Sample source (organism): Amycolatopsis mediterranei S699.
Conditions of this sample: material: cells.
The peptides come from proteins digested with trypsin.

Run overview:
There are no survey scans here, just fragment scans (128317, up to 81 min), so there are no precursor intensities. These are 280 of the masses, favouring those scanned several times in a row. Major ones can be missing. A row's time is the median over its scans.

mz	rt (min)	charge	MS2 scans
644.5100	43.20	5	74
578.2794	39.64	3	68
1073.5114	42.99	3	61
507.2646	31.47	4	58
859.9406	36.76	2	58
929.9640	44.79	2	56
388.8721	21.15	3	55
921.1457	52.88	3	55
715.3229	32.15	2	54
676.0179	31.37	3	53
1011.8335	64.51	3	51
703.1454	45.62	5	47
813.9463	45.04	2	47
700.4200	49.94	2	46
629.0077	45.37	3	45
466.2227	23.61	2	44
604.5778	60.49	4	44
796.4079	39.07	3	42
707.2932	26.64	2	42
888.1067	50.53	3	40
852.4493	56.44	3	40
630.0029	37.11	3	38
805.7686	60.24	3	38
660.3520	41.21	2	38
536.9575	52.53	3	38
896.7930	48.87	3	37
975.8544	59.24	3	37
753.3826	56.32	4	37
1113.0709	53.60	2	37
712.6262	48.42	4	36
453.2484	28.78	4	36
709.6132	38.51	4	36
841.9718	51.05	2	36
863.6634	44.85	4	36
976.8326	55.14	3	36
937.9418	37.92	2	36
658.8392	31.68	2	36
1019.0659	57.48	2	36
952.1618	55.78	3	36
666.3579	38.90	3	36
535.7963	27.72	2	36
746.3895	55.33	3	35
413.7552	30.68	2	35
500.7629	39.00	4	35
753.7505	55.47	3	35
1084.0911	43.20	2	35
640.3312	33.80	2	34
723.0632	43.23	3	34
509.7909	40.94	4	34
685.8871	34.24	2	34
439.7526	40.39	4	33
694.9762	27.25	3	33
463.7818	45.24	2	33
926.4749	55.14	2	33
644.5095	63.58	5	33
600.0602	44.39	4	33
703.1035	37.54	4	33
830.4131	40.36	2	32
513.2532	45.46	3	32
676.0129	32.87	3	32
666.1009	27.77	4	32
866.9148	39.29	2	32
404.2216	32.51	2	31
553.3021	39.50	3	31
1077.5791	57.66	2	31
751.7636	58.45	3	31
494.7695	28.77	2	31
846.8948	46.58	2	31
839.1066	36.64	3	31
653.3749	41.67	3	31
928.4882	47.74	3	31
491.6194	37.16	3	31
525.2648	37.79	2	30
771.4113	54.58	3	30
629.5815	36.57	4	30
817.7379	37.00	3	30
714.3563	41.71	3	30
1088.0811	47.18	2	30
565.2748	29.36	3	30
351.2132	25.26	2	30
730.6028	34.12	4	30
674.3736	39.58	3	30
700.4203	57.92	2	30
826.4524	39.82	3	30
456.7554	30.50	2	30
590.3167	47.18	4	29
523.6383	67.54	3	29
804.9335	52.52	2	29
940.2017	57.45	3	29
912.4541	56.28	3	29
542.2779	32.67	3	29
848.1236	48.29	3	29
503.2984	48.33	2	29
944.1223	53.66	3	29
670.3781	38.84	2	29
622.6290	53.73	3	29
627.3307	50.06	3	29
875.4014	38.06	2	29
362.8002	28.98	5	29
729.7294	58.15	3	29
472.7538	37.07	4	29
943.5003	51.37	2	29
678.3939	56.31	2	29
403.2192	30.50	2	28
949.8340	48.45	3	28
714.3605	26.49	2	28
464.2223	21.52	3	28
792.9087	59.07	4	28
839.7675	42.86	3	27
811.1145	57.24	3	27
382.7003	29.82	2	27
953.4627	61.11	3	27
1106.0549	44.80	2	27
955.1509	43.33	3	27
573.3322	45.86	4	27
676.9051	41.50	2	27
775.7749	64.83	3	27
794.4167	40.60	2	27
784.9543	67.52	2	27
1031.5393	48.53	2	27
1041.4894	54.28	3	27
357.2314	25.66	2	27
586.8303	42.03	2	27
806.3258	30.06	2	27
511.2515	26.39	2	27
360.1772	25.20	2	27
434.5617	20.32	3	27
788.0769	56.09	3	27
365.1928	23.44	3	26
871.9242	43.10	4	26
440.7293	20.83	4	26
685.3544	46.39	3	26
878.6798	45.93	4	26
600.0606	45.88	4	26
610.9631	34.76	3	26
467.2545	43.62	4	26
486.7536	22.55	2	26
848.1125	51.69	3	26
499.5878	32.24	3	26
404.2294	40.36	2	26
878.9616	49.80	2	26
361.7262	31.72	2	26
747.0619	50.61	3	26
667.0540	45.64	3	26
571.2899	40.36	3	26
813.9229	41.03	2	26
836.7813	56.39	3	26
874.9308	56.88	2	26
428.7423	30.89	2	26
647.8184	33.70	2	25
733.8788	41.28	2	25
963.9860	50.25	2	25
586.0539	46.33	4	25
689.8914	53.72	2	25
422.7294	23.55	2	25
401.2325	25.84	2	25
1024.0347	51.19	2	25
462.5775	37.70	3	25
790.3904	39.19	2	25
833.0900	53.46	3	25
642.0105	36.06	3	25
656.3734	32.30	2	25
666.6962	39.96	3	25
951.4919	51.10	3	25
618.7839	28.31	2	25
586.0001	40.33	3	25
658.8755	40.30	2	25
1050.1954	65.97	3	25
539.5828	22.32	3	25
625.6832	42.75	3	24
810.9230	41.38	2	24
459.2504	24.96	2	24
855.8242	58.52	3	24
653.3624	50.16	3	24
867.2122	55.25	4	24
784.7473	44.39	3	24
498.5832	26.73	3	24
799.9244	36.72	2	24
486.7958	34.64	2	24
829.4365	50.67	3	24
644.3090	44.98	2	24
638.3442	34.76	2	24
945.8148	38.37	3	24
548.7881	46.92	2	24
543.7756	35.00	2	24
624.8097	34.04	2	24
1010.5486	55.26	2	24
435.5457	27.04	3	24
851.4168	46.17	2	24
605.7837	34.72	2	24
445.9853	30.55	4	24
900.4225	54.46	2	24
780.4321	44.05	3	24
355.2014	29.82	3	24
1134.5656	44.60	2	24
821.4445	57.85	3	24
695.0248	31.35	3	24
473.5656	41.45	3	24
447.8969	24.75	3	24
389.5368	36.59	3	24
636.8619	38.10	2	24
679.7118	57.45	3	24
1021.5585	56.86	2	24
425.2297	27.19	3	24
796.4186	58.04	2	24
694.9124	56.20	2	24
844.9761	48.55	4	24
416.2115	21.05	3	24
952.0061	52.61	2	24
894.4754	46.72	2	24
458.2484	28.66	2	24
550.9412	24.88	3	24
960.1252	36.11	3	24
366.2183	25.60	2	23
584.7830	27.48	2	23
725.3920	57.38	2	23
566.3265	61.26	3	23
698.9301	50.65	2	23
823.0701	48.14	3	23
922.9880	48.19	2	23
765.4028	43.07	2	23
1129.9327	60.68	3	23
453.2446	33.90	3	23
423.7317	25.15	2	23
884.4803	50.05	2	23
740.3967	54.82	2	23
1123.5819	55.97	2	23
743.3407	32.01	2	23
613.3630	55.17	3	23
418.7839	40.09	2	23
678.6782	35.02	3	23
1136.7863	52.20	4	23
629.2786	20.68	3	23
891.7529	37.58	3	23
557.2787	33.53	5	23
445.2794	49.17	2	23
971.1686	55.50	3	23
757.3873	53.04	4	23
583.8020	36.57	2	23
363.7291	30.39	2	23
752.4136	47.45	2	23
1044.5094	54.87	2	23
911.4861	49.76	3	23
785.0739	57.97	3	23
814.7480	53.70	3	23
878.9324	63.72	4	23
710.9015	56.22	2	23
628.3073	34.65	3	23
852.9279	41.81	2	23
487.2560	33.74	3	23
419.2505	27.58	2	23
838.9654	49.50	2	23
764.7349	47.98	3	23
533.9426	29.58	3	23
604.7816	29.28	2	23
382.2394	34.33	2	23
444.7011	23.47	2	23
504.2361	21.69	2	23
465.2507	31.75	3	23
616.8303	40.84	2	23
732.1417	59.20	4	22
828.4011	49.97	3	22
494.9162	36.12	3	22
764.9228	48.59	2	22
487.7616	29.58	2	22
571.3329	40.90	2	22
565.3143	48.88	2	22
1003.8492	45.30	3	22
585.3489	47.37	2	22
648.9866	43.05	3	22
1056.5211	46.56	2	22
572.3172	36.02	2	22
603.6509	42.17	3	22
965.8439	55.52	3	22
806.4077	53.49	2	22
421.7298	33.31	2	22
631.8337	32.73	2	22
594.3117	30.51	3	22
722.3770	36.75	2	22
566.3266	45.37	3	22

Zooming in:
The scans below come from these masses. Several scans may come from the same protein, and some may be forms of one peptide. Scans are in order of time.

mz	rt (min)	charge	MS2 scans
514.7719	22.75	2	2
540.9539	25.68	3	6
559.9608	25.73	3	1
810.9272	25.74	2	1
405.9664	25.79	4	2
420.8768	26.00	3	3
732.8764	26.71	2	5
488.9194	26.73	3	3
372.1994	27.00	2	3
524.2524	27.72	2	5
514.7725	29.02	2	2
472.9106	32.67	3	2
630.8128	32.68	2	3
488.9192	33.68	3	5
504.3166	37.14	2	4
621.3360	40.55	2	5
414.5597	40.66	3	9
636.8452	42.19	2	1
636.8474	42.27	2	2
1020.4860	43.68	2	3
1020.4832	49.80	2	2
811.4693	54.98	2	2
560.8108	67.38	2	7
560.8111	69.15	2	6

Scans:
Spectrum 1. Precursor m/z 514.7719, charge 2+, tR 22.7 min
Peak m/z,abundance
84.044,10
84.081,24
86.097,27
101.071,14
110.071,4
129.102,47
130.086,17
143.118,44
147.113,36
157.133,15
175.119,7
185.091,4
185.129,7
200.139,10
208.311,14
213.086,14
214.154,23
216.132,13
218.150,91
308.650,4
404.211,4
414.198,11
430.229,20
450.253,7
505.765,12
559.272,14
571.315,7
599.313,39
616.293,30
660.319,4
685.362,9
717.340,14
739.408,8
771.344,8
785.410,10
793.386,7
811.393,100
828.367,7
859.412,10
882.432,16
Fragment assignments: immonium E-18 at 84.044, immonium K-17 at 84.081, immonium L/I at 86.097, y1-18 at 129.102, y1-17 at 130.086, y1 at 147.113, internal LA-28 at 157.133, internal PD-28 at 185.091, internal LA at 185.129, y2-18 at 200.139, internal PD at 213.086, y2 at 218.150, y4 at 430.229, y8^2+ at 450.253, precursor-18^2+ at 505.765, y5 at 559.272, a5 at 571.315, b5 at 599.313, b7-18 at 793.386, b7 at 811.393, b8 at 882.432
Possible peptides: {"ERLAEPDAK": "99%"}
From: Adenylate kinase (adk, A0A9R0NRA5)

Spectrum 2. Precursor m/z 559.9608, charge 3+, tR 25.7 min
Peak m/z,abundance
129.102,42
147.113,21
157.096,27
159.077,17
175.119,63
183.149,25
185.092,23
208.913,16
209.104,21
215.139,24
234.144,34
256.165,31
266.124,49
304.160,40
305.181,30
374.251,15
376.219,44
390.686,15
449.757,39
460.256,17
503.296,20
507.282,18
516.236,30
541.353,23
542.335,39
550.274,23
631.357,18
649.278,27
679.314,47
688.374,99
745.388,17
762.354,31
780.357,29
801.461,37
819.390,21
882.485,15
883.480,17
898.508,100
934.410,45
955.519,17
Fragment assignments: internal VG-28 at 129.102, internal VG at 157.096, y1 at 175.119, b2 at 266.124, y3 at 374.251, b7^2+ at 390.686, y8^2+ at 449.757, y4 at 503.296, b5 at 550.274, y5 at 631.357, b6 at 679.314, y6 at 688.374, b7-18 at 762.354, b7 at 780.357, y7 at 801.461, y8 at 898.508
Possible peptides: {"AH[Carbamidomethyl]VGQETPLGQEAKR": "40%", "[Carbamidomethyl]-AHVGQETPLGQEAKR": "30%"}
The fragments leave the site open.
From: Adenylate kinase (adk, A0A9R0NRA5), if the peptide is right

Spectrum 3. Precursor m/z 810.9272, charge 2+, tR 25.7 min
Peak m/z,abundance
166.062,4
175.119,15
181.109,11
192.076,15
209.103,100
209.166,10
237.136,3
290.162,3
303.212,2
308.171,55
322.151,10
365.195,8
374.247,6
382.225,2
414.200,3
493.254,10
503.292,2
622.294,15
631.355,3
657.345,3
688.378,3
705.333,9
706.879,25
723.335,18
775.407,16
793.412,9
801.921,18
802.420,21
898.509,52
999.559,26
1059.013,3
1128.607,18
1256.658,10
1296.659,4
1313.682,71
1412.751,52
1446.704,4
Fragment assignments: y1 at 175.119, a2 at 181.109, b2 at 209.103, internal HV at 237.136, b3-18 at 290.162, y2 at 303.212, b3 at 308.171, b4 at 365.195, y3 at 374.247, internal VGQE at 414.200, b5 at 493.254, y4 at 503.292, b6 at 622.294, y5 at 631.355, y12^2+ at 657.345, y6 at 688.378, b7-18 at 705.333, y13^2+ at 706.879, b7 at 723.335, y14^2+ at 775.407, precursor-18^2+ at 801.921, precursor-17^2+ at 802.420, y8 at 898.509, y9 at 999.559, y10 at 1128.607, y11 at 1256.658, y12-17 at 1296.659, y12 at 1313.682, y13 at 1412.751
Possible peptides: {"AHVGQETPLGQEAKR": "99%"}
From: Adenylate kinase (adk, A0A9R0NRA5)

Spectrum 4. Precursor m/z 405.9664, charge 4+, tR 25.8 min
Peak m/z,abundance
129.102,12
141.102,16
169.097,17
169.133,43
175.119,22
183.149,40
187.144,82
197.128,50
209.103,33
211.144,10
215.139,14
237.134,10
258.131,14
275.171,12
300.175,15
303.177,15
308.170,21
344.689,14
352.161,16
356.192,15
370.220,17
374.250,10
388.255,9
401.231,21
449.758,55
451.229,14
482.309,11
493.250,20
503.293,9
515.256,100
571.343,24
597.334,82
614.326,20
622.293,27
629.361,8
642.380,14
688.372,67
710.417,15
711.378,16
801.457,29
The same neutral mass as scan 3, in a different charge state and at about the same time. The peaks in common include that scan's b2, b3, b5, b6, y1, y3, y4 and y6.
Fragment assignments: y1 at 175.119, b2 at 209.103, y8^3+ at 300.175, b3 at 308.170, y6^2+ at 344.689, y3 at 374.250, y7^2+ at 401.231, y8^2+ at 449.758, b5 at 493.250, y4 at 503.293, y5-17 at 614.326, b6 at 622.293, y6 at 688.372, y7 at 801.457
Possible peptides: {"AHVGQETPLGQEAKR": "99%"}
From: Adenylate kinase (adk, A0A9R0NRA5)

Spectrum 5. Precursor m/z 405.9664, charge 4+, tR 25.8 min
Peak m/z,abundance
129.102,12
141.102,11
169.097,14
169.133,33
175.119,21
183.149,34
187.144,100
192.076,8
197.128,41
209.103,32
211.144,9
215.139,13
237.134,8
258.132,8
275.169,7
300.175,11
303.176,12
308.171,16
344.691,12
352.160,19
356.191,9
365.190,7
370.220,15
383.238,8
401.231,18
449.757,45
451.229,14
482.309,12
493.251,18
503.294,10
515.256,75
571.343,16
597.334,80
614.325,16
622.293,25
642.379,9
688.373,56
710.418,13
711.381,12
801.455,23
The same precursor as scan 4 and at about the same time. Recurring here: that scan's y1, y4, y6, y6^2+, y7, y7^2+, y8^2+ and y8^3+.
Fragment assignments: y1 at 175.119, b2 at 209.103, y8^3+ at 300.175, b3 at 308.171, y6^2+ at 344.691, b4 at 365.190, y7^2+ at 401.231, y8^2+ at 449.757, b5 at 493.251, y4 at 503.294, y5-17 at 614.325, b6 at 622.293, y6 at 688.373, y7 at 801.455
Possible peptides: {"AHVGQETPLGQEAKR": "99%"}
From: Adenylate kinase (adk, A0A9R0NRA5)

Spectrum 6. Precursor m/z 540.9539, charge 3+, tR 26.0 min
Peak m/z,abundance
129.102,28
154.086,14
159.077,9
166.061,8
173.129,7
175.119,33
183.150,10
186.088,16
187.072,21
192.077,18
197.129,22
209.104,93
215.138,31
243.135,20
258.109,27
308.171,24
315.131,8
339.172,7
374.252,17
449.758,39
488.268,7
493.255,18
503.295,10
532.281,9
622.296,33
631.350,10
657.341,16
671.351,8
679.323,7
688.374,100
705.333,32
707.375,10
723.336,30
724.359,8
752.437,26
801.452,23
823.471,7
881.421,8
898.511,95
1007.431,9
Same neutral mass as scan 3, at another charge and at about the same time. The peaks in common include that scan's b7, y1, y3, y4, y5, y6, y8 and y12^2+.
Fragment assignments: y1 at 175.119, internal GQ at 186.088, b2 at 209.104, internal QE at 258.109, b3 at 308.171, internal GQE at 315.131, y3 at 374.252, y8^2+ at 449.758, b5 at 493.255, y4 at 503.295, b6 at 622.296, y5 at 631.350, y12^2+ at 657.341, y6-17 at 671.351, y6 at 688.374, b7-18 at 705.333, b7 at 723.336, y7 at 801.452, y8 at 898.511
Possible peptides: {"AHVGQETPLGQEAKR": "99%"}
From: Adenylate kinase (adk, A0A9R0NRA5)

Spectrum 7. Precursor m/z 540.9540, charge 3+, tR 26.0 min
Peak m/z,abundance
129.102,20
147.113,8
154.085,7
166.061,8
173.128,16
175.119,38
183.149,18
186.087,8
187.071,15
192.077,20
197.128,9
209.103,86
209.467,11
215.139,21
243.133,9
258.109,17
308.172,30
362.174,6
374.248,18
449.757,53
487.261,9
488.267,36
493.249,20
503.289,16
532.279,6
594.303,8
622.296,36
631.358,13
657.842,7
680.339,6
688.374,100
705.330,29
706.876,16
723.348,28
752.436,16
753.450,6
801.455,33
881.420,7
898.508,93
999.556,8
Same precursor as scan 6 and at about the same time. Recurring here: scan 6's y1, y3, y4, y5, y6, y7, y8 and y8^2+.
Fragment assignments: y1 at 175.119, internal GQ at 186.087, b2 at 209.103, internal QE at 258.109, b3 at 308.172, b7^2+ at 362.174, y3 at 374.248, y8^2+ at 449.757, b5 at 493.249, y4 at 503.289, b6 at 622.296, y5 at 631.358, y6 at 688.374, b7-18 at 705.330, y13^2+ at 706.876, b7 at 723.348, y7 at 801.455, y8 at 898.508, y9 at 999.556
Possible peptides: {"AHVGQETPLGQEAKR": "99%"}
From: Adenylate kinase (adk, A0A9R0NRA5)

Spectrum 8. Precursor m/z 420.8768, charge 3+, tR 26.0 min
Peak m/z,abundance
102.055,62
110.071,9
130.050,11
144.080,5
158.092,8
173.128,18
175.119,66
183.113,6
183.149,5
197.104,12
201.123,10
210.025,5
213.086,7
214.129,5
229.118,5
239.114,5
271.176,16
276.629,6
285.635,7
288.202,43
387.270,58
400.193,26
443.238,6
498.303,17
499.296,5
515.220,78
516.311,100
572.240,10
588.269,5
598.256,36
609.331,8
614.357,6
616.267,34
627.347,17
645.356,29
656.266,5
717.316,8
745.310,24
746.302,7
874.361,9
Fragment assignments: immonium E at 102.055, y1-17 at 158.092, y1 at 175.119, b2-17 at 197.104, internal EV-28 at 201.123, b2 at 214.129, internal EV at 229.118, y2-17 at 271.176, y2 at 288.202, y3 at 387.270, b4 at 400.193, y4-18 at 498.303, b5 at 515.220, y4 at 516.311, a6 at 588.269, b6-18 at 598.256, b6 at 616.267, y5-18 at 627.347, y5 at 645.356, a7 at 717.316, b7 at 745.310
Possible peptides: {"GRADDTEEVIR": "99%"}
From: Adenylate kinase (adk, A0A9R0NRA5)

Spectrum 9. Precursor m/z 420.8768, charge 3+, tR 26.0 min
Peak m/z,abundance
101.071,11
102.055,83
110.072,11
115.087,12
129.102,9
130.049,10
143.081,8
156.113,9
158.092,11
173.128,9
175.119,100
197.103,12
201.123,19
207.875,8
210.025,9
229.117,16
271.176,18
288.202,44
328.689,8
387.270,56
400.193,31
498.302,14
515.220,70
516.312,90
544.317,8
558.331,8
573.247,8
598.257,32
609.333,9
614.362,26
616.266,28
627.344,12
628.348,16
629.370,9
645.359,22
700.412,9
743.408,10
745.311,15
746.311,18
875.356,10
The same precursor as scan 8 and at about the same time. The peaks in common include scan 8's b5, b6, b7, y1, y2, y3, y4 and y5.
Fragment assignments: immonium E at 102.055, y1-17 at 158.092, y1 at 175.119, b2-17 at 197.103, internal EV-28 at 201.123, internal EV at 229.117, y2-17 at 271.176, y2 at 288.202, y3 at 387.270, b4 at 400.193, y4-18 at 498.302, b5 at 515.220, y4 at 516.312, b6-18 at 598.257, b6 at 616.266, y5-18 at 627.344, y5 at 645.359, b7 at 745.311
Possible peptides: {"GRADDTEEVIR": "99%"}
From: Adenylate kinase (adk, A0A9R0NRA5)

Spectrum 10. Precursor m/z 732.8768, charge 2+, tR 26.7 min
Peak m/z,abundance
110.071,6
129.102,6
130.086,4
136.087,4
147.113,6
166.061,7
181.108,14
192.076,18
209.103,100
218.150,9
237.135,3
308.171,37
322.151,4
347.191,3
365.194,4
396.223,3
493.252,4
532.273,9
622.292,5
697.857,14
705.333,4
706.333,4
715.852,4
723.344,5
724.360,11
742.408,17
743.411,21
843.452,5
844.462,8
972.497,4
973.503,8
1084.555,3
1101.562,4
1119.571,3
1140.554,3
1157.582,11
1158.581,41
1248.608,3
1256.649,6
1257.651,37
Compared with scan 4, the neutral mass is about 156.10 Da lighter. Shared peaks include scan 4's b2, b3, b5 and b6. Shifted by that mass: that scan's y3 to 218.150 (y2 here), y4 to 347.191 (y3 here), y6 to 532.273 (y5 here).
Fragment assignments: immonium H at 110.071, y1-18 at 129.102, y1-17 at 130.086, y1 at 147.113, a2 at 181.108, b2 at 209.103, y2 at 218.150, internal HV at 237.135, b3 at 308.171, y3 at 347.191, b4 at 365.194, internal PLGQ at 396.223, b5 at 493.252, y5 at 532.273, b6 at 622.292, b7-18 at 705.333, b7 at 723.344, precursor-17^2+ at 724.360, y7 at 742.408, y8 at 843.452, y9 at 972.497, y11-17 at 1140.554, y11 at 1157.582, y12 at 1256.649
Possible peptides: {"AHVGQETPLGQEAK": "99%"}
From: Adenylate kinase (adk, A0A9R0NRA5)

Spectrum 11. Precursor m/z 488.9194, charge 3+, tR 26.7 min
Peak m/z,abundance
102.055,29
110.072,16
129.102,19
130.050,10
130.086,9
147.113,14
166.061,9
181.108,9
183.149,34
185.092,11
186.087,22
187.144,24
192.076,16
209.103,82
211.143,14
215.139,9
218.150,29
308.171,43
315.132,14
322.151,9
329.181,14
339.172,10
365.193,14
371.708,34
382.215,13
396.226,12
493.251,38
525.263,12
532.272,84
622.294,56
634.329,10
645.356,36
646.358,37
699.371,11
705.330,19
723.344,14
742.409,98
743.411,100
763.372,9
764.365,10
Same neutral mass as scan 10, in a different charge state and at about the same time. Recurring here: that scan's b4, b5, b6, b7, y1, y2, y5 and y7.
Fragment assignments: immonium E at 102.055, immonium H at 110.072, y1-18 at 129.102, y1-17 at 130.086, y1 at 147.113, a2 at 181.108, internal PL-28 at 183.149, internal GQ at 186.087, b2 at 209.103, internal PL at 211.143, y2 at 218.150, b3 at 308.171, internal GQE at 315.132, y3-18 at 329.181, b4 at 365.193, y7^2+ at 371.708, internal PLGQ at 396.226, b5 at 493.251, internal PLGQE at 525.263, y5 at 532.272, b6 at 622.294, y6 at 645.356, b7-18 at 705.330, b7 at 723.344, y7 at 742.409
Possible peptides: {"AHVGQETPLGQEAK": "99%"}
From: Adenylate kinase (adk, A0A9R0NRA5)

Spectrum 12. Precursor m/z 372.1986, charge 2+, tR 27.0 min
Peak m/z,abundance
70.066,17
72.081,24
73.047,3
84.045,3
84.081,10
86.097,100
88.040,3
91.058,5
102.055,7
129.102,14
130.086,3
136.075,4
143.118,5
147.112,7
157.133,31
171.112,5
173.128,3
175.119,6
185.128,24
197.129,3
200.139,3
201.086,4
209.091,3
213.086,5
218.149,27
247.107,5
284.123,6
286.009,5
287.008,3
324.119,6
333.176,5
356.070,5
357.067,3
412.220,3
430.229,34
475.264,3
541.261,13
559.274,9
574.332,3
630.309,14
Relative to scan 1, the neutral mass is about 285.15 Da lighter. Shared peaks include scan 1's y1, y2, y4 and y5.
Fragment assignments: immonium P at 70.066, immonium E-18 at 84.045, immonium K-17 at 84.081, immonium L/I at 86.097, immonium D at 88.040, immonium E at 102.055, y1-18 at 129.102, y1-17 at 130.086, y1 at 147.112, a2 at 157.133, b2 at 185.128, y2-18 at 200.139, internal AE at 201.086, internal PD at 213.086, y2 at 218.149, internal PDA at 284.123, y3 at 333.176, y4-18 at 412.220, y4 at 430.229, y5-18 at 541.261, y5 at 559.274, y6 at 630.309
Possible peptides: {"LAEPDAK": "90%"}
From: Adenylate kinase (adk, A0A9R0NRA5)

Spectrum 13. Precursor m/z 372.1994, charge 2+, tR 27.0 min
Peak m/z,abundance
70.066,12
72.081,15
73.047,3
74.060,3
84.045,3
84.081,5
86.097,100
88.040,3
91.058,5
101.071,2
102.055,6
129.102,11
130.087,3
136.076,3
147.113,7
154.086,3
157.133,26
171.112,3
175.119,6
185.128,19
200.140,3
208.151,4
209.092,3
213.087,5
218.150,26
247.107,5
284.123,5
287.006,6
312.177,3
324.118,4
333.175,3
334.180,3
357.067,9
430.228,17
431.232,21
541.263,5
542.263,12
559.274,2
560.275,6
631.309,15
Same precursor as scan 12 and at about the same time. Shared peaks include that scan's b2, y1, y2, y3, y4 and y5.
Fragment assignments: immonium P at 70.066, immonium E-18 at 84.045, immonium K-17 at 84.081, immonium L/I at 86.097, immonium D at 88.040, immonium E at 102.055, y1-18 at 129.102, y1-17 at 130.087, y1 at 147.113, a2 at 157.133, b2 at 185.128, y2-18 at 200.140, internal PD at 213.087, y2 at 218.150, internal PDA at 284.123, y3 at 333.175, y4 at 430.228, y5-18 at 541.263, y5 at 559.274
Possible peptides: {"LAEPDAK": "99%"}
From: Adenylate kinase (adk, A0A9R0NRA5)

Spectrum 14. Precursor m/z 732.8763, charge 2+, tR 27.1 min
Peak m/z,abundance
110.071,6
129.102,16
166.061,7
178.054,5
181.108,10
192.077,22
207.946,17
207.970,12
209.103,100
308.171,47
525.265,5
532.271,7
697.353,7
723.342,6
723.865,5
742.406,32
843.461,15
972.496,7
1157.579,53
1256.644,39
The same precursor as scan 10 and at about the same time. The peaks in common include scan 10's b3, b7, y5, y7, y8, y9, y11 and y12.
Fragment assignments: immonium H at 110.071, y1-18 at 129.102, a2 at 181.108, b2 at 209.103, b3 at 308.171, internal PLGQE at 525.265, y5 at 532.271, y13^2+ at 697.353, b7 at 723.342, precursor-18^2+ at 723.865, y7 at 742.406, y8 at 843.461, y9 at 972.496, y11 at 1157.579, y12 at 1256.644
Possible peptides: {"AHVGQETPLGQEAK": "99%"}
From: Adenylate kinase (adk, A0A9R0NRA5)

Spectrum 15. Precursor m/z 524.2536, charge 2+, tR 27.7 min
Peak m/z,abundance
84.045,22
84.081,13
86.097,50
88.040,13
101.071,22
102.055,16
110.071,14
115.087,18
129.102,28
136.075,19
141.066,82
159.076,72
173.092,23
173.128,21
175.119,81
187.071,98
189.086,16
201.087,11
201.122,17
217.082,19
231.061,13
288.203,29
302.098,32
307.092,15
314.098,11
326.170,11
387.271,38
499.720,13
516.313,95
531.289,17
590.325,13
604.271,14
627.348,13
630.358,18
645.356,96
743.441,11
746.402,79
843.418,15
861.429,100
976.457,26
Compared with scan 8, the neutral mass is about 213.12 Da lighter. Recurring here: that scan's y1, y2, y3, y4 and y5. Moved by the same mass: scan 8's b4 to 187.071 (b2 here), b5 to 302.098 (b3 here).
Fragment assignments: immonium E-18 at 84.045, immonium L/I at 86.097, immonium D at 88.040, immonium E at 102.055, a2 at 159.076, y1 at 175.119, b2 at 187.071, internal DT-28 at 189.086, internal DT at 217.082, internal DD at 231.061, y2 at 288.203, b3 at 302.098, y3 at 387.271, y4 at 516.313, y5-18 at 627.348, y5 at 645.356, y6 at 746.402, y7-18 at 843.418, y7 at 861.429, y8 at 976.457
Possible peptides: {"ADDTEEVIR": "99%"}
From: Adenylate kinase (adk, A0A9R0NRA5)

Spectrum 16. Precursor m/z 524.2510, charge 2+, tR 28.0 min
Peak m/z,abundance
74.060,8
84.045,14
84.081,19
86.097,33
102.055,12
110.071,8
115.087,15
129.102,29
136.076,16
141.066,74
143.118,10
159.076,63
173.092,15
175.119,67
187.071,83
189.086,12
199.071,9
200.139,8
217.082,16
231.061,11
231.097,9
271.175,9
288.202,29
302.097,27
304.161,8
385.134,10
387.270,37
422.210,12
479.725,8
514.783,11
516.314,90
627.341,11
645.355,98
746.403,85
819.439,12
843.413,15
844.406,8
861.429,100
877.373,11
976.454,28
Same precursor as scan 15 and at about the same time. The peaks in common include scan 15's y1, y2, y3, y4, y5, y6, y7 and y8.
Fragment assignments: immonium T at 74.060, immonium E-18 at 84.045, immonium L/I at 86.097, immonium E at 102.055, a2 at 159.076, y1 at 175.119, b2 at 187.071, internal DT-28 at 189.086, internal DT-18 at 199.071, internal DT at 217.082, internal DD at 231.061, internal TE at 231.097, y2-17 at 271.175, y2 at 288.202, b3 at 302.097, b4-18 at 385.134, y3 at 387.270, y7-18^2+ at 422.210, y8-18^2+ at 479.725, y4 at 516.314, y5-18 at 627.341, y5 at 645.355, y6 at 746.403, y7-18 at 843.413, y7-17 at 844.406, y7 at 861.429, y8 at 976.454
Possible peptides: {"ADDTEEVIR": "99%"}
From: Adenylate kinase (adk, A0A9R0NRA5)

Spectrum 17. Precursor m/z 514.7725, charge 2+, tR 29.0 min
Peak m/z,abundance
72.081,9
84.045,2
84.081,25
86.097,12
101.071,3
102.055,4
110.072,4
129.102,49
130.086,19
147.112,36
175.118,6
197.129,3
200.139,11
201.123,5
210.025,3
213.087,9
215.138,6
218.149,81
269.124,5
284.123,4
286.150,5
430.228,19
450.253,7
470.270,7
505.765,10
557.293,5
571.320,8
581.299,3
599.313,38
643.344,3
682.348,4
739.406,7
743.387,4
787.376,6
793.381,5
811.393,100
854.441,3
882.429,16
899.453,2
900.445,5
The same precursor as scan 1, but 6 min later. Recurring here: scan 1's b5, b7, b8, y1, y2, y4 and y8^2+.
Fragment assignments: immonium E-18 at 84.045, immonium K-17 at 84.081, immonium L/I at 86.097, a1 at 102.055, y1-18 at 129.102, y1-17 at 130.086, y1 at 147.112, y2-18 at 200.139, y2-17 at 201.123, internal PD at 213.087, y2 at 218.149, b2-17 at 269.124, internal PDA at 284.123, b2 at 286.150, y4 at 430.228, y8^2+ at 450.253, b4 at 470.270, precursor-18^2+ at 505.765, a5 at 571.320, b5-18 at 581.299, b5 at 599.313, y7 at 743.387, b7-18 at 793.381, b7 at 811.393, b8 at 882.429
Possible peptides: {"ERLAEPDAK": "99%"}
From: Adenylate kinase (adk, A0A9R0NRA5)

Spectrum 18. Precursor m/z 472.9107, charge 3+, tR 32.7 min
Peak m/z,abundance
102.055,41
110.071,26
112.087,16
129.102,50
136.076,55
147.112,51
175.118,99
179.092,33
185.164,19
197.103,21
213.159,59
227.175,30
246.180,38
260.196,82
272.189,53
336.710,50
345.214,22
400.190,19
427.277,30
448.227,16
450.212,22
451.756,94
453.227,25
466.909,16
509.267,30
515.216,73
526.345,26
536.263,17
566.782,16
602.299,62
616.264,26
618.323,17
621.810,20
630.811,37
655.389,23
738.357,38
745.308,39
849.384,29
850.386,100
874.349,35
Relative to scan 8, the neutral mass is about 156.10 Da heavier. Recurring here: that scan's b4, b5, b6, b7 and y1.
Fragment assignments: immonium E at 102.055, immonium R-17 at 112.087, y1 at 175.118, internal VI-28 at 185.164, b2-17 at 197.103, internal VI at 213.159, y4^2+ at 272.189, y5^2+ at 336.710, b4 at 400.190, y3-17 at 427.277, y7^2+ at 451.756, precursor-18^3+ at 466.909, y8^2+ at 509.267, b5 at 515.216, y4-17 at 526.345, y9^2+ at 566.782, y10^2+ at 602.299, b6 at 616.264, b11^2+ at 621.810, y5-17 at 655.389, b7 at 745.308, b8 at 874.349
Possible peptides: {"GRADDTEEVIRR": "99%"}
From: Adenylate kinase (adk, A0A9R0NRA5)

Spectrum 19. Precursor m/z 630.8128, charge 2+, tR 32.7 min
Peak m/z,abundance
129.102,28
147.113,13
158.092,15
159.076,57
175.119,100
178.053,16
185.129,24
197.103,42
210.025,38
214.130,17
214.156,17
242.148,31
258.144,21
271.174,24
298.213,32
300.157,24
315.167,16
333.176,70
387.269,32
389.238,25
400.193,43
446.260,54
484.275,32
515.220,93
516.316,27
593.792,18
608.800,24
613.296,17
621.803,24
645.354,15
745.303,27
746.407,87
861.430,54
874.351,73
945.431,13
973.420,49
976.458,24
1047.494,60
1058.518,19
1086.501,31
The same neutral mass as scan 8, at another charge, but 7 min later. Shared peaks include that scan's b2, b4, b5, b7, y1, y3, y4 and y5.
Fragment assignments: y1-17 at 158.092, y1 at 175.119, b2-17 at 197.103, b2 at 214.130, y2-17 at 271.174, y3 at 387.269, b4 at 400.193, b5 at 515.220, y4 at 516.316, y10-17^2+ at 593.792, precursor-18^2+ at 621.803, y5 at 645.354, b7 at 745.303, y6 at 746.407, y7 at 861.430, b8 at 874.351, a9 at 945.431, b9 at 973.420, y8 at 976.458, y9 at 1047.494, b10 at 1086.501
Possible peptides: {"GRADDTEEVIR": "99%"}
From: Adenylate kinase (adk, A0A9R0NRA5)

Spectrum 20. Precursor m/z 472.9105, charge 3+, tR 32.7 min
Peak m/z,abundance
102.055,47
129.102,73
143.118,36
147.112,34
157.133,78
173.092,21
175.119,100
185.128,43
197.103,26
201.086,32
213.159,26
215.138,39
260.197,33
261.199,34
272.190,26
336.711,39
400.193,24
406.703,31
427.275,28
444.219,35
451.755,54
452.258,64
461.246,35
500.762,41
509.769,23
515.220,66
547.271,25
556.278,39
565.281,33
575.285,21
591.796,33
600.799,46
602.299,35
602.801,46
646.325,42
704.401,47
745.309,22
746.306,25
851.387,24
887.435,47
Same precursor as scan 18 and at about the same time. The peaks in common include that scan's b4, b5, b7, y1, y4^2+, y5^2+, y7^2+ and y10^2+.
Fragment assignments: immonium E at 102.055, y1 at 175.119, b2-17 at 197.103, y4^2+ at 272.190, y5^2+ at 336.711, b4 at 400.193, y3-17 at 427.275, y7^2+ at 451.755, b5 at 515.220, y10^2+ at 602.299, y10^2+ M+1 at 602.801, b7 at 745.309
Possible peptides: {"GRADDTEEVIRR": "99%"}
From: Adenylate kinase (adk, A0A9R0NRA5)

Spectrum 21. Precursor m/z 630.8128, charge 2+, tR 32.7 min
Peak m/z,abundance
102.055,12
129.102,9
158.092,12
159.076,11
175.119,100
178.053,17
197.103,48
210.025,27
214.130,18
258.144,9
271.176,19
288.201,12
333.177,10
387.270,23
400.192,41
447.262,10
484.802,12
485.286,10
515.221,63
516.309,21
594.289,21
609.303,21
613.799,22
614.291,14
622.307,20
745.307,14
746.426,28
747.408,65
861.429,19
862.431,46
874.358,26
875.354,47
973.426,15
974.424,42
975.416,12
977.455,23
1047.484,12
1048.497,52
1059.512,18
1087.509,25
The same precursor as scan 19 and at about the same time. Shared peaks include that scan's b7, b8, b9, y1, y3, y4, y7 and y9.
Fragment assignments: immonium E at 102.055, y1-17 at 158.092, y1 at 175.119, b2-17 at 197.103, b2 at 214.130, y2-17 at 271.176, y2 at 288.201, y3 at 387.270, b4 at 400.192, b5 at 515.221, y4 at 516.309, precursor-17^2+ at 622.307, b7 at 745.307, y7 at 861.429, b8 at 874.358, b9 at 973.426, y9 at 1047.484
Possible peptides: {"GRADDTEEVIR": "99%"}
From: Adenylate kinase (adk, A0A9R0NRA5)

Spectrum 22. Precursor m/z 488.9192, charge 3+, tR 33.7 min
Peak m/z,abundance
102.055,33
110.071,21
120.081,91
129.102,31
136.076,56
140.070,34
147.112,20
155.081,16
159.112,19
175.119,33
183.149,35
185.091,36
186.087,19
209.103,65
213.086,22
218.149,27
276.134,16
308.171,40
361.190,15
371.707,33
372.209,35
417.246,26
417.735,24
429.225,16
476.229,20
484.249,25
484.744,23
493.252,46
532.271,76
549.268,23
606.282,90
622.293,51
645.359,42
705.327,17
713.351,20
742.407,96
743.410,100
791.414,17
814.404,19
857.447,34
Same precursor as scan 11, but 7 min later. Shared peaks include scan 11's b5, b6, y1, y2, y5, y6, y7 and y7^2+.
Fragment assignments: immonium E at 102.055, immonium H at 110.071, y1-18 at 129.102, y1 at 147.112, b2 at 209.103, y2 at 218.149, b3 at 308.171, y7^2+ at 371.707, b5-17 at 476.229, b5 at 493.252, y5 at 532.271, b6 at 622.293, y6 at 645.359, b7-18 at 705.327, y7 at 742.407
Possible peptides: {"AHVGQETPLGQEAK": "99%"}
From: Adenylate kinase (adk, A0A9R0NRA5)

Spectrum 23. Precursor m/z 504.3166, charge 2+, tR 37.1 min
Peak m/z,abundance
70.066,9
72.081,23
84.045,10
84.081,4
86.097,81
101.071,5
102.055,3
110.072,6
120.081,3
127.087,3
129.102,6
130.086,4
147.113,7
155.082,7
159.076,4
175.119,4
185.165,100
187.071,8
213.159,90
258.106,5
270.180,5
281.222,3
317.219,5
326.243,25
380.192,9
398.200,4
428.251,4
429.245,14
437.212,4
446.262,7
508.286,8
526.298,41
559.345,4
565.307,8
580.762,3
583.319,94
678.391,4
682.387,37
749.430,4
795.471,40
Fragment assignments: immonium P at 70.066, immonium V at 72.081, immonium K-17 at 84.081, immonium L/I at 86.097, internal GP-28 at 127.087, y1-18 at 129.102, y1-17 at 130.086, y1 at 147.113, internal GP at 155.082, a2 at 185.165, b2 at 213.159, internal LVG at 270.180, b3 at 326.243, internal PPGAG at 380.192, y5 at 429.245, y6 at 526.298, y7 at 583.319, y8 at 682.387, y9 at 795.471
Possible peptides: {"LVLVGPPGAGK": "99%"}
From: Adenylate kinase (adk, A0A9R0NRA5)
Probably co-isolated: EAGEHIHHTTTQLIEGLK [z=4] - b3 at 258.106, y3 at 317.219, y4 at 446.262, y5 at 559.345

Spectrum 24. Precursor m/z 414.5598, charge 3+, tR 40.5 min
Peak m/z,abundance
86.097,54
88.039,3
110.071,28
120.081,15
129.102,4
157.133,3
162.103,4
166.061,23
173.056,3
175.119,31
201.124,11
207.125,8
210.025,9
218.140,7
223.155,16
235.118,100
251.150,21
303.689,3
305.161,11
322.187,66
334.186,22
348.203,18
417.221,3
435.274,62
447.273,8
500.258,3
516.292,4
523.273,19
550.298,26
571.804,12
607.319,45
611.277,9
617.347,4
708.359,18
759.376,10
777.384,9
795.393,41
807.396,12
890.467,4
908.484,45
Fragment assignments: immonium L/I at 86.097, immonium D at 88.039, immonium H at 110.071, immonium F at 120.081, internal GD at 173.056, y1 at 175.119, internal IS at 201.124, internal PH-28 at 207.125, y3^2+ at 218.140, internal HI-28 at 223.155, internal PH at 235.118, internal HI at 251.150, y2-17 at 305.161, y2 at 322.187, b3 at 334.186, internal PHI at 348.203, y3 at 435.274, b4 at 447.273, b5-18 at 516.292, y9^2+ at 523.273, y4 at 550.298, y10^2+ at 571.804, y5 at 607.319, b6-18 at 617.347, y6 at 708.359, y7-18 at 777.384, y7 at 795.393, b8 at 807.396, y8-18 at 890.467, y8 at 908.484
Possible peptides: {"VPHISTGDLFR": "99%"}
From: Adenylate kinase (adk, A0A9R0NRA5)

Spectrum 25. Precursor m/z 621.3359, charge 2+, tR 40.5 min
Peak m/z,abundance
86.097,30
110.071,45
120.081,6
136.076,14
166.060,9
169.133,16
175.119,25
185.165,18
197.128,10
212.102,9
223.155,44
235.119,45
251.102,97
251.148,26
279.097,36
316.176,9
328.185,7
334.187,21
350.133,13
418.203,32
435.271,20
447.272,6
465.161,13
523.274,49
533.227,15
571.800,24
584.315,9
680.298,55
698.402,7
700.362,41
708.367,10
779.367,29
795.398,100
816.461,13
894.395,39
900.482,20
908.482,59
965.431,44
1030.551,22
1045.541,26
The same neutral mass as scan 24, at another charge and at about the same time. The peaks in common include that scan's b4, y1, y3, y6, y7, y8, y9^2+ and y10^2+.
Fragment assignments: immonium L/I at 86.097, immonium H at 110.071, immonium F at 120.081, a2 at 169.133, y1 at 175.119, b2 at 197.128, internal HI-28 at 223.155, internal PH at 235.119, internal HI at 251.148, b3-18 at 316.176, b3 at 334.187, y3 at 435.271, b4 at 447.272, y9^2+ at 523.274, y10^2+ at 571.800, y6 at 708.367, y7 at 795.398, y8 at 908.482, y9 at 1045.541
Possible peptides: {"VPHISTGDLFR": "99%"}
From: Adenylate kinase (adk, A0A9R0NRA5)
Probably co-isolated: DYADVFDGGER [z=2] - b2 at 279.097, b3 at 350.133, y4 at 418.203, b4 at 465.161, y5 at 533.227, y6 at 680.298, y7 at 779.367, y8 at 894.395, y9 at 965.431

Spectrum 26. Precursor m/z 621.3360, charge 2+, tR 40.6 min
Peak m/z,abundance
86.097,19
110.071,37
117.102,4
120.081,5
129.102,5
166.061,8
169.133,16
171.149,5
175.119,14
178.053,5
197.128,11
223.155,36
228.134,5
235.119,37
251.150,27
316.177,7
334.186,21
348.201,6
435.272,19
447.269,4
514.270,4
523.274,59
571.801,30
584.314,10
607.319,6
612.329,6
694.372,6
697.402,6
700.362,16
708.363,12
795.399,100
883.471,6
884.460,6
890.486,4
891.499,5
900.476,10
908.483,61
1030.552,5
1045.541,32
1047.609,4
The same neutral mass as scan 24, at another charge and at about the same time. Shared peaks include scan 24's y1, y3, y5, y6, y7, y8, y9^2+ and y10^2+.
Fragment assignments: immonium L/I at 86.097, immonium H at 110.071, immonium F at 120.081, a2 at 169.133, y1 at 175.119, b2 at 197.128, internal HI-28 at 223.155, internal PH at 235.119, internal HI at 251.150, b3-18 at 316.177, b3 at 334.186, internal PHI at 348.201, y3 at 435.272, b4 at 447.269, y9-18^2+ at 514.270, y9^2+ at 523.274, y10^2+ at 571.801, y5 at 607.319, precursor-18^2+ at 612.329, y6 at 708.363, y7 at 795.399, y8 at 908.483, y9 at 1045.541
Possible peptides: {"VPHISTGDLFR": "99%"}
From: Adenylate kinase (adk, A0A9R0NRA5)

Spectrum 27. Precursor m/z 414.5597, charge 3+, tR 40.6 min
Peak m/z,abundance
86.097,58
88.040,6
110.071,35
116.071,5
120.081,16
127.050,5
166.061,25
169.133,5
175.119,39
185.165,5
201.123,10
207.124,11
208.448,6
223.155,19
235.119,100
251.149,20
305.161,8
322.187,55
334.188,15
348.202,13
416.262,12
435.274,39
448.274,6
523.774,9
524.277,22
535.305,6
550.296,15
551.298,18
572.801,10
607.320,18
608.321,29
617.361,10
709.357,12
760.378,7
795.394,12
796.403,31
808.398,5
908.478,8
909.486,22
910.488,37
The same neutral mass as scan 25, in a different charge state and at about the same time. Recurring here: that scan's b3, y1, y3, y7 and y8.
Fragment assignments: immonium L/I at 86.097, immonium D at 88.040, immonium H at 110.071, immonium F at 120.081, a2 at 169.133, y1 at 175.119, internal IS at 201.123, internal PH-28 at 207.124, internal HI-28 at 223.155, internal PH at 235.119, internal HI at 251.149, y2-17 at 305.161, y2 at 322.187, b3 at 334.188, internal PHI at 348.202, y3 at 435.274, y4 at 550.296, y5 at 607.320, y7 at 795.394, y8 at 908.478
Possible peptides: {"VPHISTGDLFR": "99%"}
From: Adenylate kinase (adk, A0A9R0NRA5)

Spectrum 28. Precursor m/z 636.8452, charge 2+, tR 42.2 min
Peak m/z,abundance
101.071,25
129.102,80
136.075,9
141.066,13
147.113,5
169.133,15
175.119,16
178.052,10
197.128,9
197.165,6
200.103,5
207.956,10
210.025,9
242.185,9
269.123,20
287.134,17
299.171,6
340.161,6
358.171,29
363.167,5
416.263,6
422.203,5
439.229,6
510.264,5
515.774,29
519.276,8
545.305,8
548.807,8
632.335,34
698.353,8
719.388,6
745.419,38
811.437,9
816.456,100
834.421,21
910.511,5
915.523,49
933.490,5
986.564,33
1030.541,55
Fragment assignments: immonium Q at 101.071, b2-18 at 141.066, y1 at 175.119, internal QA at 200.103, b3-18 at 269.123, b3 at 287.134, internal QAV at 299.171, b4-18 at 340.161, b4 at 358.171, y3 at 416.263, b5-18 at 439.229, b6-18 at 510.264, y4 at 545.305, y10-18^2+ at 548.807, y5 at 632.335, y6 at 745.419, y7 at 816.456, y8 at 915.523, y9 at 986.564
Possible peptides: {"GTQAVALSEQLR": "90%"}
From: Adenylate kinase (adk, A0A9R0NRA5)

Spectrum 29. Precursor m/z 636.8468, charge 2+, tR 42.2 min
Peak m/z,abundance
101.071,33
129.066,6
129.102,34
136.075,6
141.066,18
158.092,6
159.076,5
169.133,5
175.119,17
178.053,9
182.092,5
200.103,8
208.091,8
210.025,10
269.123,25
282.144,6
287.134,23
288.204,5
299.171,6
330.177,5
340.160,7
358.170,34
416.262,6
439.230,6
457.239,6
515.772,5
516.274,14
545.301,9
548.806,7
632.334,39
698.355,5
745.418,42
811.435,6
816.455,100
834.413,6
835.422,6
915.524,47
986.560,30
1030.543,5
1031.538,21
The same precursor as scan 28 and at about the same time. The peaks in common include scan 28's y1, y3, y4, y5, y6, y7, y8 and y9.
Fragment assignments: immonium Q at 101.071, b2-18 at 141.066, y1-17 at 158.092, b2 at 159.076, y1 at 175.119, internal QA at 200.103, b3-18 at 269.123, b3 at 287.134, y2 at 288.204, internal QAV at 299.171, a4 at 330.177, b4-18 at 340.160, b4 at 358.170, y3 at 416.262, b5-18 at 439.230, b5 at 457.239, y4 at 545.301, y10-18^2+ at 548.806, y5 at 632.334, y6 at 745.418, y7 at 816.455, y8 at 915.524, y9 at 986.560
Possible peptides: {"GTQAVALSEQLR": "99%"}
From: Adenylate kinase (adk, A0A9R0NRA5)

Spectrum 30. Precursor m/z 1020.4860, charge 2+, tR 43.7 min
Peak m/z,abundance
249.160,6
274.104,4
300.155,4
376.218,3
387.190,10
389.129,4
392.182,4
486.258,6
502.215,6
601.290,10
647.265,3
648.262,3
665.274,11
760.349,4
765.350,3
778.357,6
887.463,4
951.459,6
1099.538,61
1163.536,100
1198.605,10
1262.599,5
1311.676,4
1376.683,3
Fragment assignments: a2 at 249.160, internal SGE at 274.104, internal GEL at 300.155, internal SGEL at 387.190, internal DSGE at 389.129, b3 at 392.182, b6-18 at 647.265, b6 at 665.274, b7-18 at 760.349, y6 at 765.350, b7 at 778.357, y8 at 951.459, y10-64 at 1099.538, y10 at 1163.536, y11-64 at 1198.605, y11 at 1262.599, b13 at 1376.683
Possible peptides: {"YLDSGELVPDSVTNEM[Oxidation]VR": "90%"}
From: Adenylate kinase (adk, A0A9R0NRA5)

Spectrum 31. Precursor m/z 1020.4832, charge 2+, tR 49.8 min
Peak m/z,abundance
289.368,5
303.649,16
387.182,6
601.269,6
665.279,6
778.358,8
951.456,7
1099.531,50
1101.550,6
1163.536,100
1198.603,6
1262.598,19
Same precursor as scan 30, but 6 min later. Shared peaks include that scan's b6, b7, y8, y10 and y11.
Fragment assignments: b6 at 665.279, b7 at 778.358, y8 at 951.456, y10-64 at 1099.531, y10 at 1163.536, y11-64 at 1198.603, y11 at 1262.598
Possible peptides: {"YLDSGELVPDSVTNEM[Oxidation]VR": "60%"}
From: Adenylate kinase (adk, A0A9R0NRA5), if the peptide is right

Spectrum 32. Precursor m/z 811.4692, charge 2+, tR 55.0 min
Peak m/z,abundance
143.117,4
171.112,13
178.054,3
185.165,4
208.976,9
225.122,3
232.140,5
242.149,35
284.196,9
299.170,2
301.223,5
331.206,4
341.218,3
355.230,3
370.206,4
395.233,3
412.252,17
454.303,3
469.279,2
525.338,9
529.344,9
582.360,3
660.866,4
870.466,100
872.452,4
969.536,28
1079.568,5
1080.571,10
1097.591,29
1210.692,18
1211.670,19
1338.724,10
Fragment assignments: a2 at 143.117, b2 at 171.112, y2 at 232.140, internal IQ at 242.149, b3 at 284.196, y3 at 331.206, internal VIQ at 341.218, internal IQL at 355.230, internal QLQ at 370.206, b4-17 at 395.233, b4 at 412.252, internal VIQL at 454.303, b5 at 525.338, y5 at 529.344, y12-18^2+ at 660.866, y8 at 870.466, y9 at 969.536, y10-18 at 1079.568, y10-17 at 1080.571, y10 at 1097.591, y12 at 1338.724
Possible peptides: {"AVIQLQVPEDVVVGR": "99%"}
From: Adenylate kinase (adk, A0A9R0NRA5)

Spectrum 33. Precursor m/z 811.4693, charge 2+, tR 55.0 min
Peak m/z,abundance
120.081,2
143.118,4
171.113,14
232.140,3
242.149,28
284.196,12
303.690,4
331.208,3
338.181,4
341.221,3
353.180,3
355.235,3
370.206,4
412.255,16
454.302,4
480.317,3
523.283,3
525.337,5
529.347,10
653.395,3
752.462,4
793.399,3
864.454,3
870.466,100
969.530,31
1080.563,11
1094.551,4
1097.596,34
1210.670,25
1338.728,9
The same precursor as scan 32 and at about the same time. Recurring here: scan 32's b5, y2, y3, y5, y8, y9, y10 and y12.
Fragment assignments: a2 at 143.118, b2 at 171.113, y2 at 232.140, internal IQ at 242.149, b3 at 284.196, y3 at 331.208, internal VIQ at 341.221, internal IQL at 355.235, internal QLQ at 370.206, b4 at 412.255, internal VIQL at 454.302, b5 at 525.337, y5 at 529.347, b6 at 653.395, b7 at 752.462, y8 at 870.466, y9 at 969.530, y10-17 at 1080.563, y10 at 1097.596, y11 at 1210.670, y12 at 1338.728
Possible peptides: {"AVIQLQVPEDVVVGR": "99%"}
From: Adenylate kinase (adk, A0A9R0NRA5)

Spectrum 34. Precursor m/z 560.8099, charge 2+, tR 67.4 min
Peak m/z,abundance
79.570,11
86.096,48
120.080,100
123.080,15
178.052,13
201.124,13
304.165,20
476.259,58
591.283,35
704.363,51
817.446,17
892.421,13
Fragment assignments: immonium L/I at 86.096, immonium F at 120.080, b3 at 304.165, y4 at 476.259, y5 at 591.283, y6 at 704.363, y7 at 817.446
Possible peptides: {"VGFLLDGFPR": "90%"}
From: Adenylate kinase (adk, A0A9R0NRA5)

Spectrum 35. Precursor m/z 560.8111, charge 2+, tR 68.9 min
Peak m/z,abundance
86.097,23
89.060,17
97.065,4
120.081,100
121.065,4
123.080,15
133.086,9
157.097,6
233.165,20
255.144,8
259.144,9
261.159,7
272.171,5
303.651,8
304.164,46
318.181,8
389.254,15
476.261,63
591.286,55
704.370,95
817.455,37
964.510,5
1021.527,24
The same precursor as scan 34, but 2 min later. The peaks in common include that scan's b3, y4, y5, y6 and y7.
Fragment assignments: immonium L/I at 86.097, immonium F at 120.081, b2 at 157.097, internal FL-28 at 233.165, y2-17 at 255.144, internal FL at 261.159, y2 at 272.171, b3 at 304.164, internal GFL at 318.181, y4 at 476.261, y5 at 591.286, y6 at 704.370, y7 at 817.455, y8 at 964.510
Possible peptides: {"VGFLLDGFPR": "99%"}
From: Adenylate kinase (adk, A0A9R0NRA5)

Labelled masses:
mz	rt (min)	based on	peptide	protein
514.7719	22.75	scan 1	ERLAEPDAK	adk
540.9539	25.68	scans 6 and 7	AHVGQETPLGQEAKR	adk
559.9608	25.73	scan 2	AH[Carbamidomethyl]VGQETPLGQEAKR (only a guess)	adk, if the peptide is right
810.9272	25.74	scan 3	AHVGQETPLGQEAKR	adk
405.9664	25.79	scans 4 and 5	AHVGQETPLGQEAKR	adk
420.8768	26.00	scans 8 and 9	GRADDTEEVIR	adk
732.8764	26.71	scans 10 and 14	AHVGQETPLGQEAK	adk
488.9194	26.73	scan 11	AHVGQETPLGQEAK	adk
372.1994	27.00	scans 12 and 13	LAEPDAK	adk
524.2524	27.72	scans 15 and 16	ADDTEEVIR	adk
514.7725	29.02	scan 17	ERLAEPDAK	adk
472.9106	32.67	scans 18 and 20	GRADDTEEVIRR	adk
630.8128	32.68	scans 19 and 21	GRADDTEEVIR	adk
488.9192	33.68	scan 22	AHVGQETPLGQEAK	adk
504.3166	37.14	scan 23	LVLVGPPGAGK	adk
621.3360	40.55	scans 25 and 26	VPHISTGDLFR	adk
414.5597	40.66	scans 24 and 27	VPHISTGDLFR	adk
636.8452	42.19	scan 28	GTQAVALSEQLR	adk
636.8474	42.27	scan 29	GTQAVALSEQLR	adk
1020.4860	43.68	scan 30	YLDSGELVPDSVTNEM[Oxidation]VR	adk
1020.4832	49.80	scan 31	YLDSGELVPDSVTNEM[Oxidation]VR (uncertain)	adk, if the peptide is right
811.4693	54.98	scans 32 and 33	AVIQLQVPEDVVVGR	adk
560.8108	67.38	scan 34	VGFLLDGFPR	adk
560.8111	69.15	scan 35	VGFLLDGFPR	adk

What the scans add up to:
- Scans 1, 3, 4, 5, 6, 7, 8, 9, 10, 11, 12, 13, 14, 15, 16, 17, 18, 19, 20, 21, 22, 23, 24, 25, 26, 27, 28, 29, 30, 32, 33, 34 and 35: 13 peptides of Adenylate kinase (adk, A0A9R0NRA5). These scans cover residues 4-89, 110-124 and 129-140 of its 184 residues. Scans 2 and 31 may belong here too.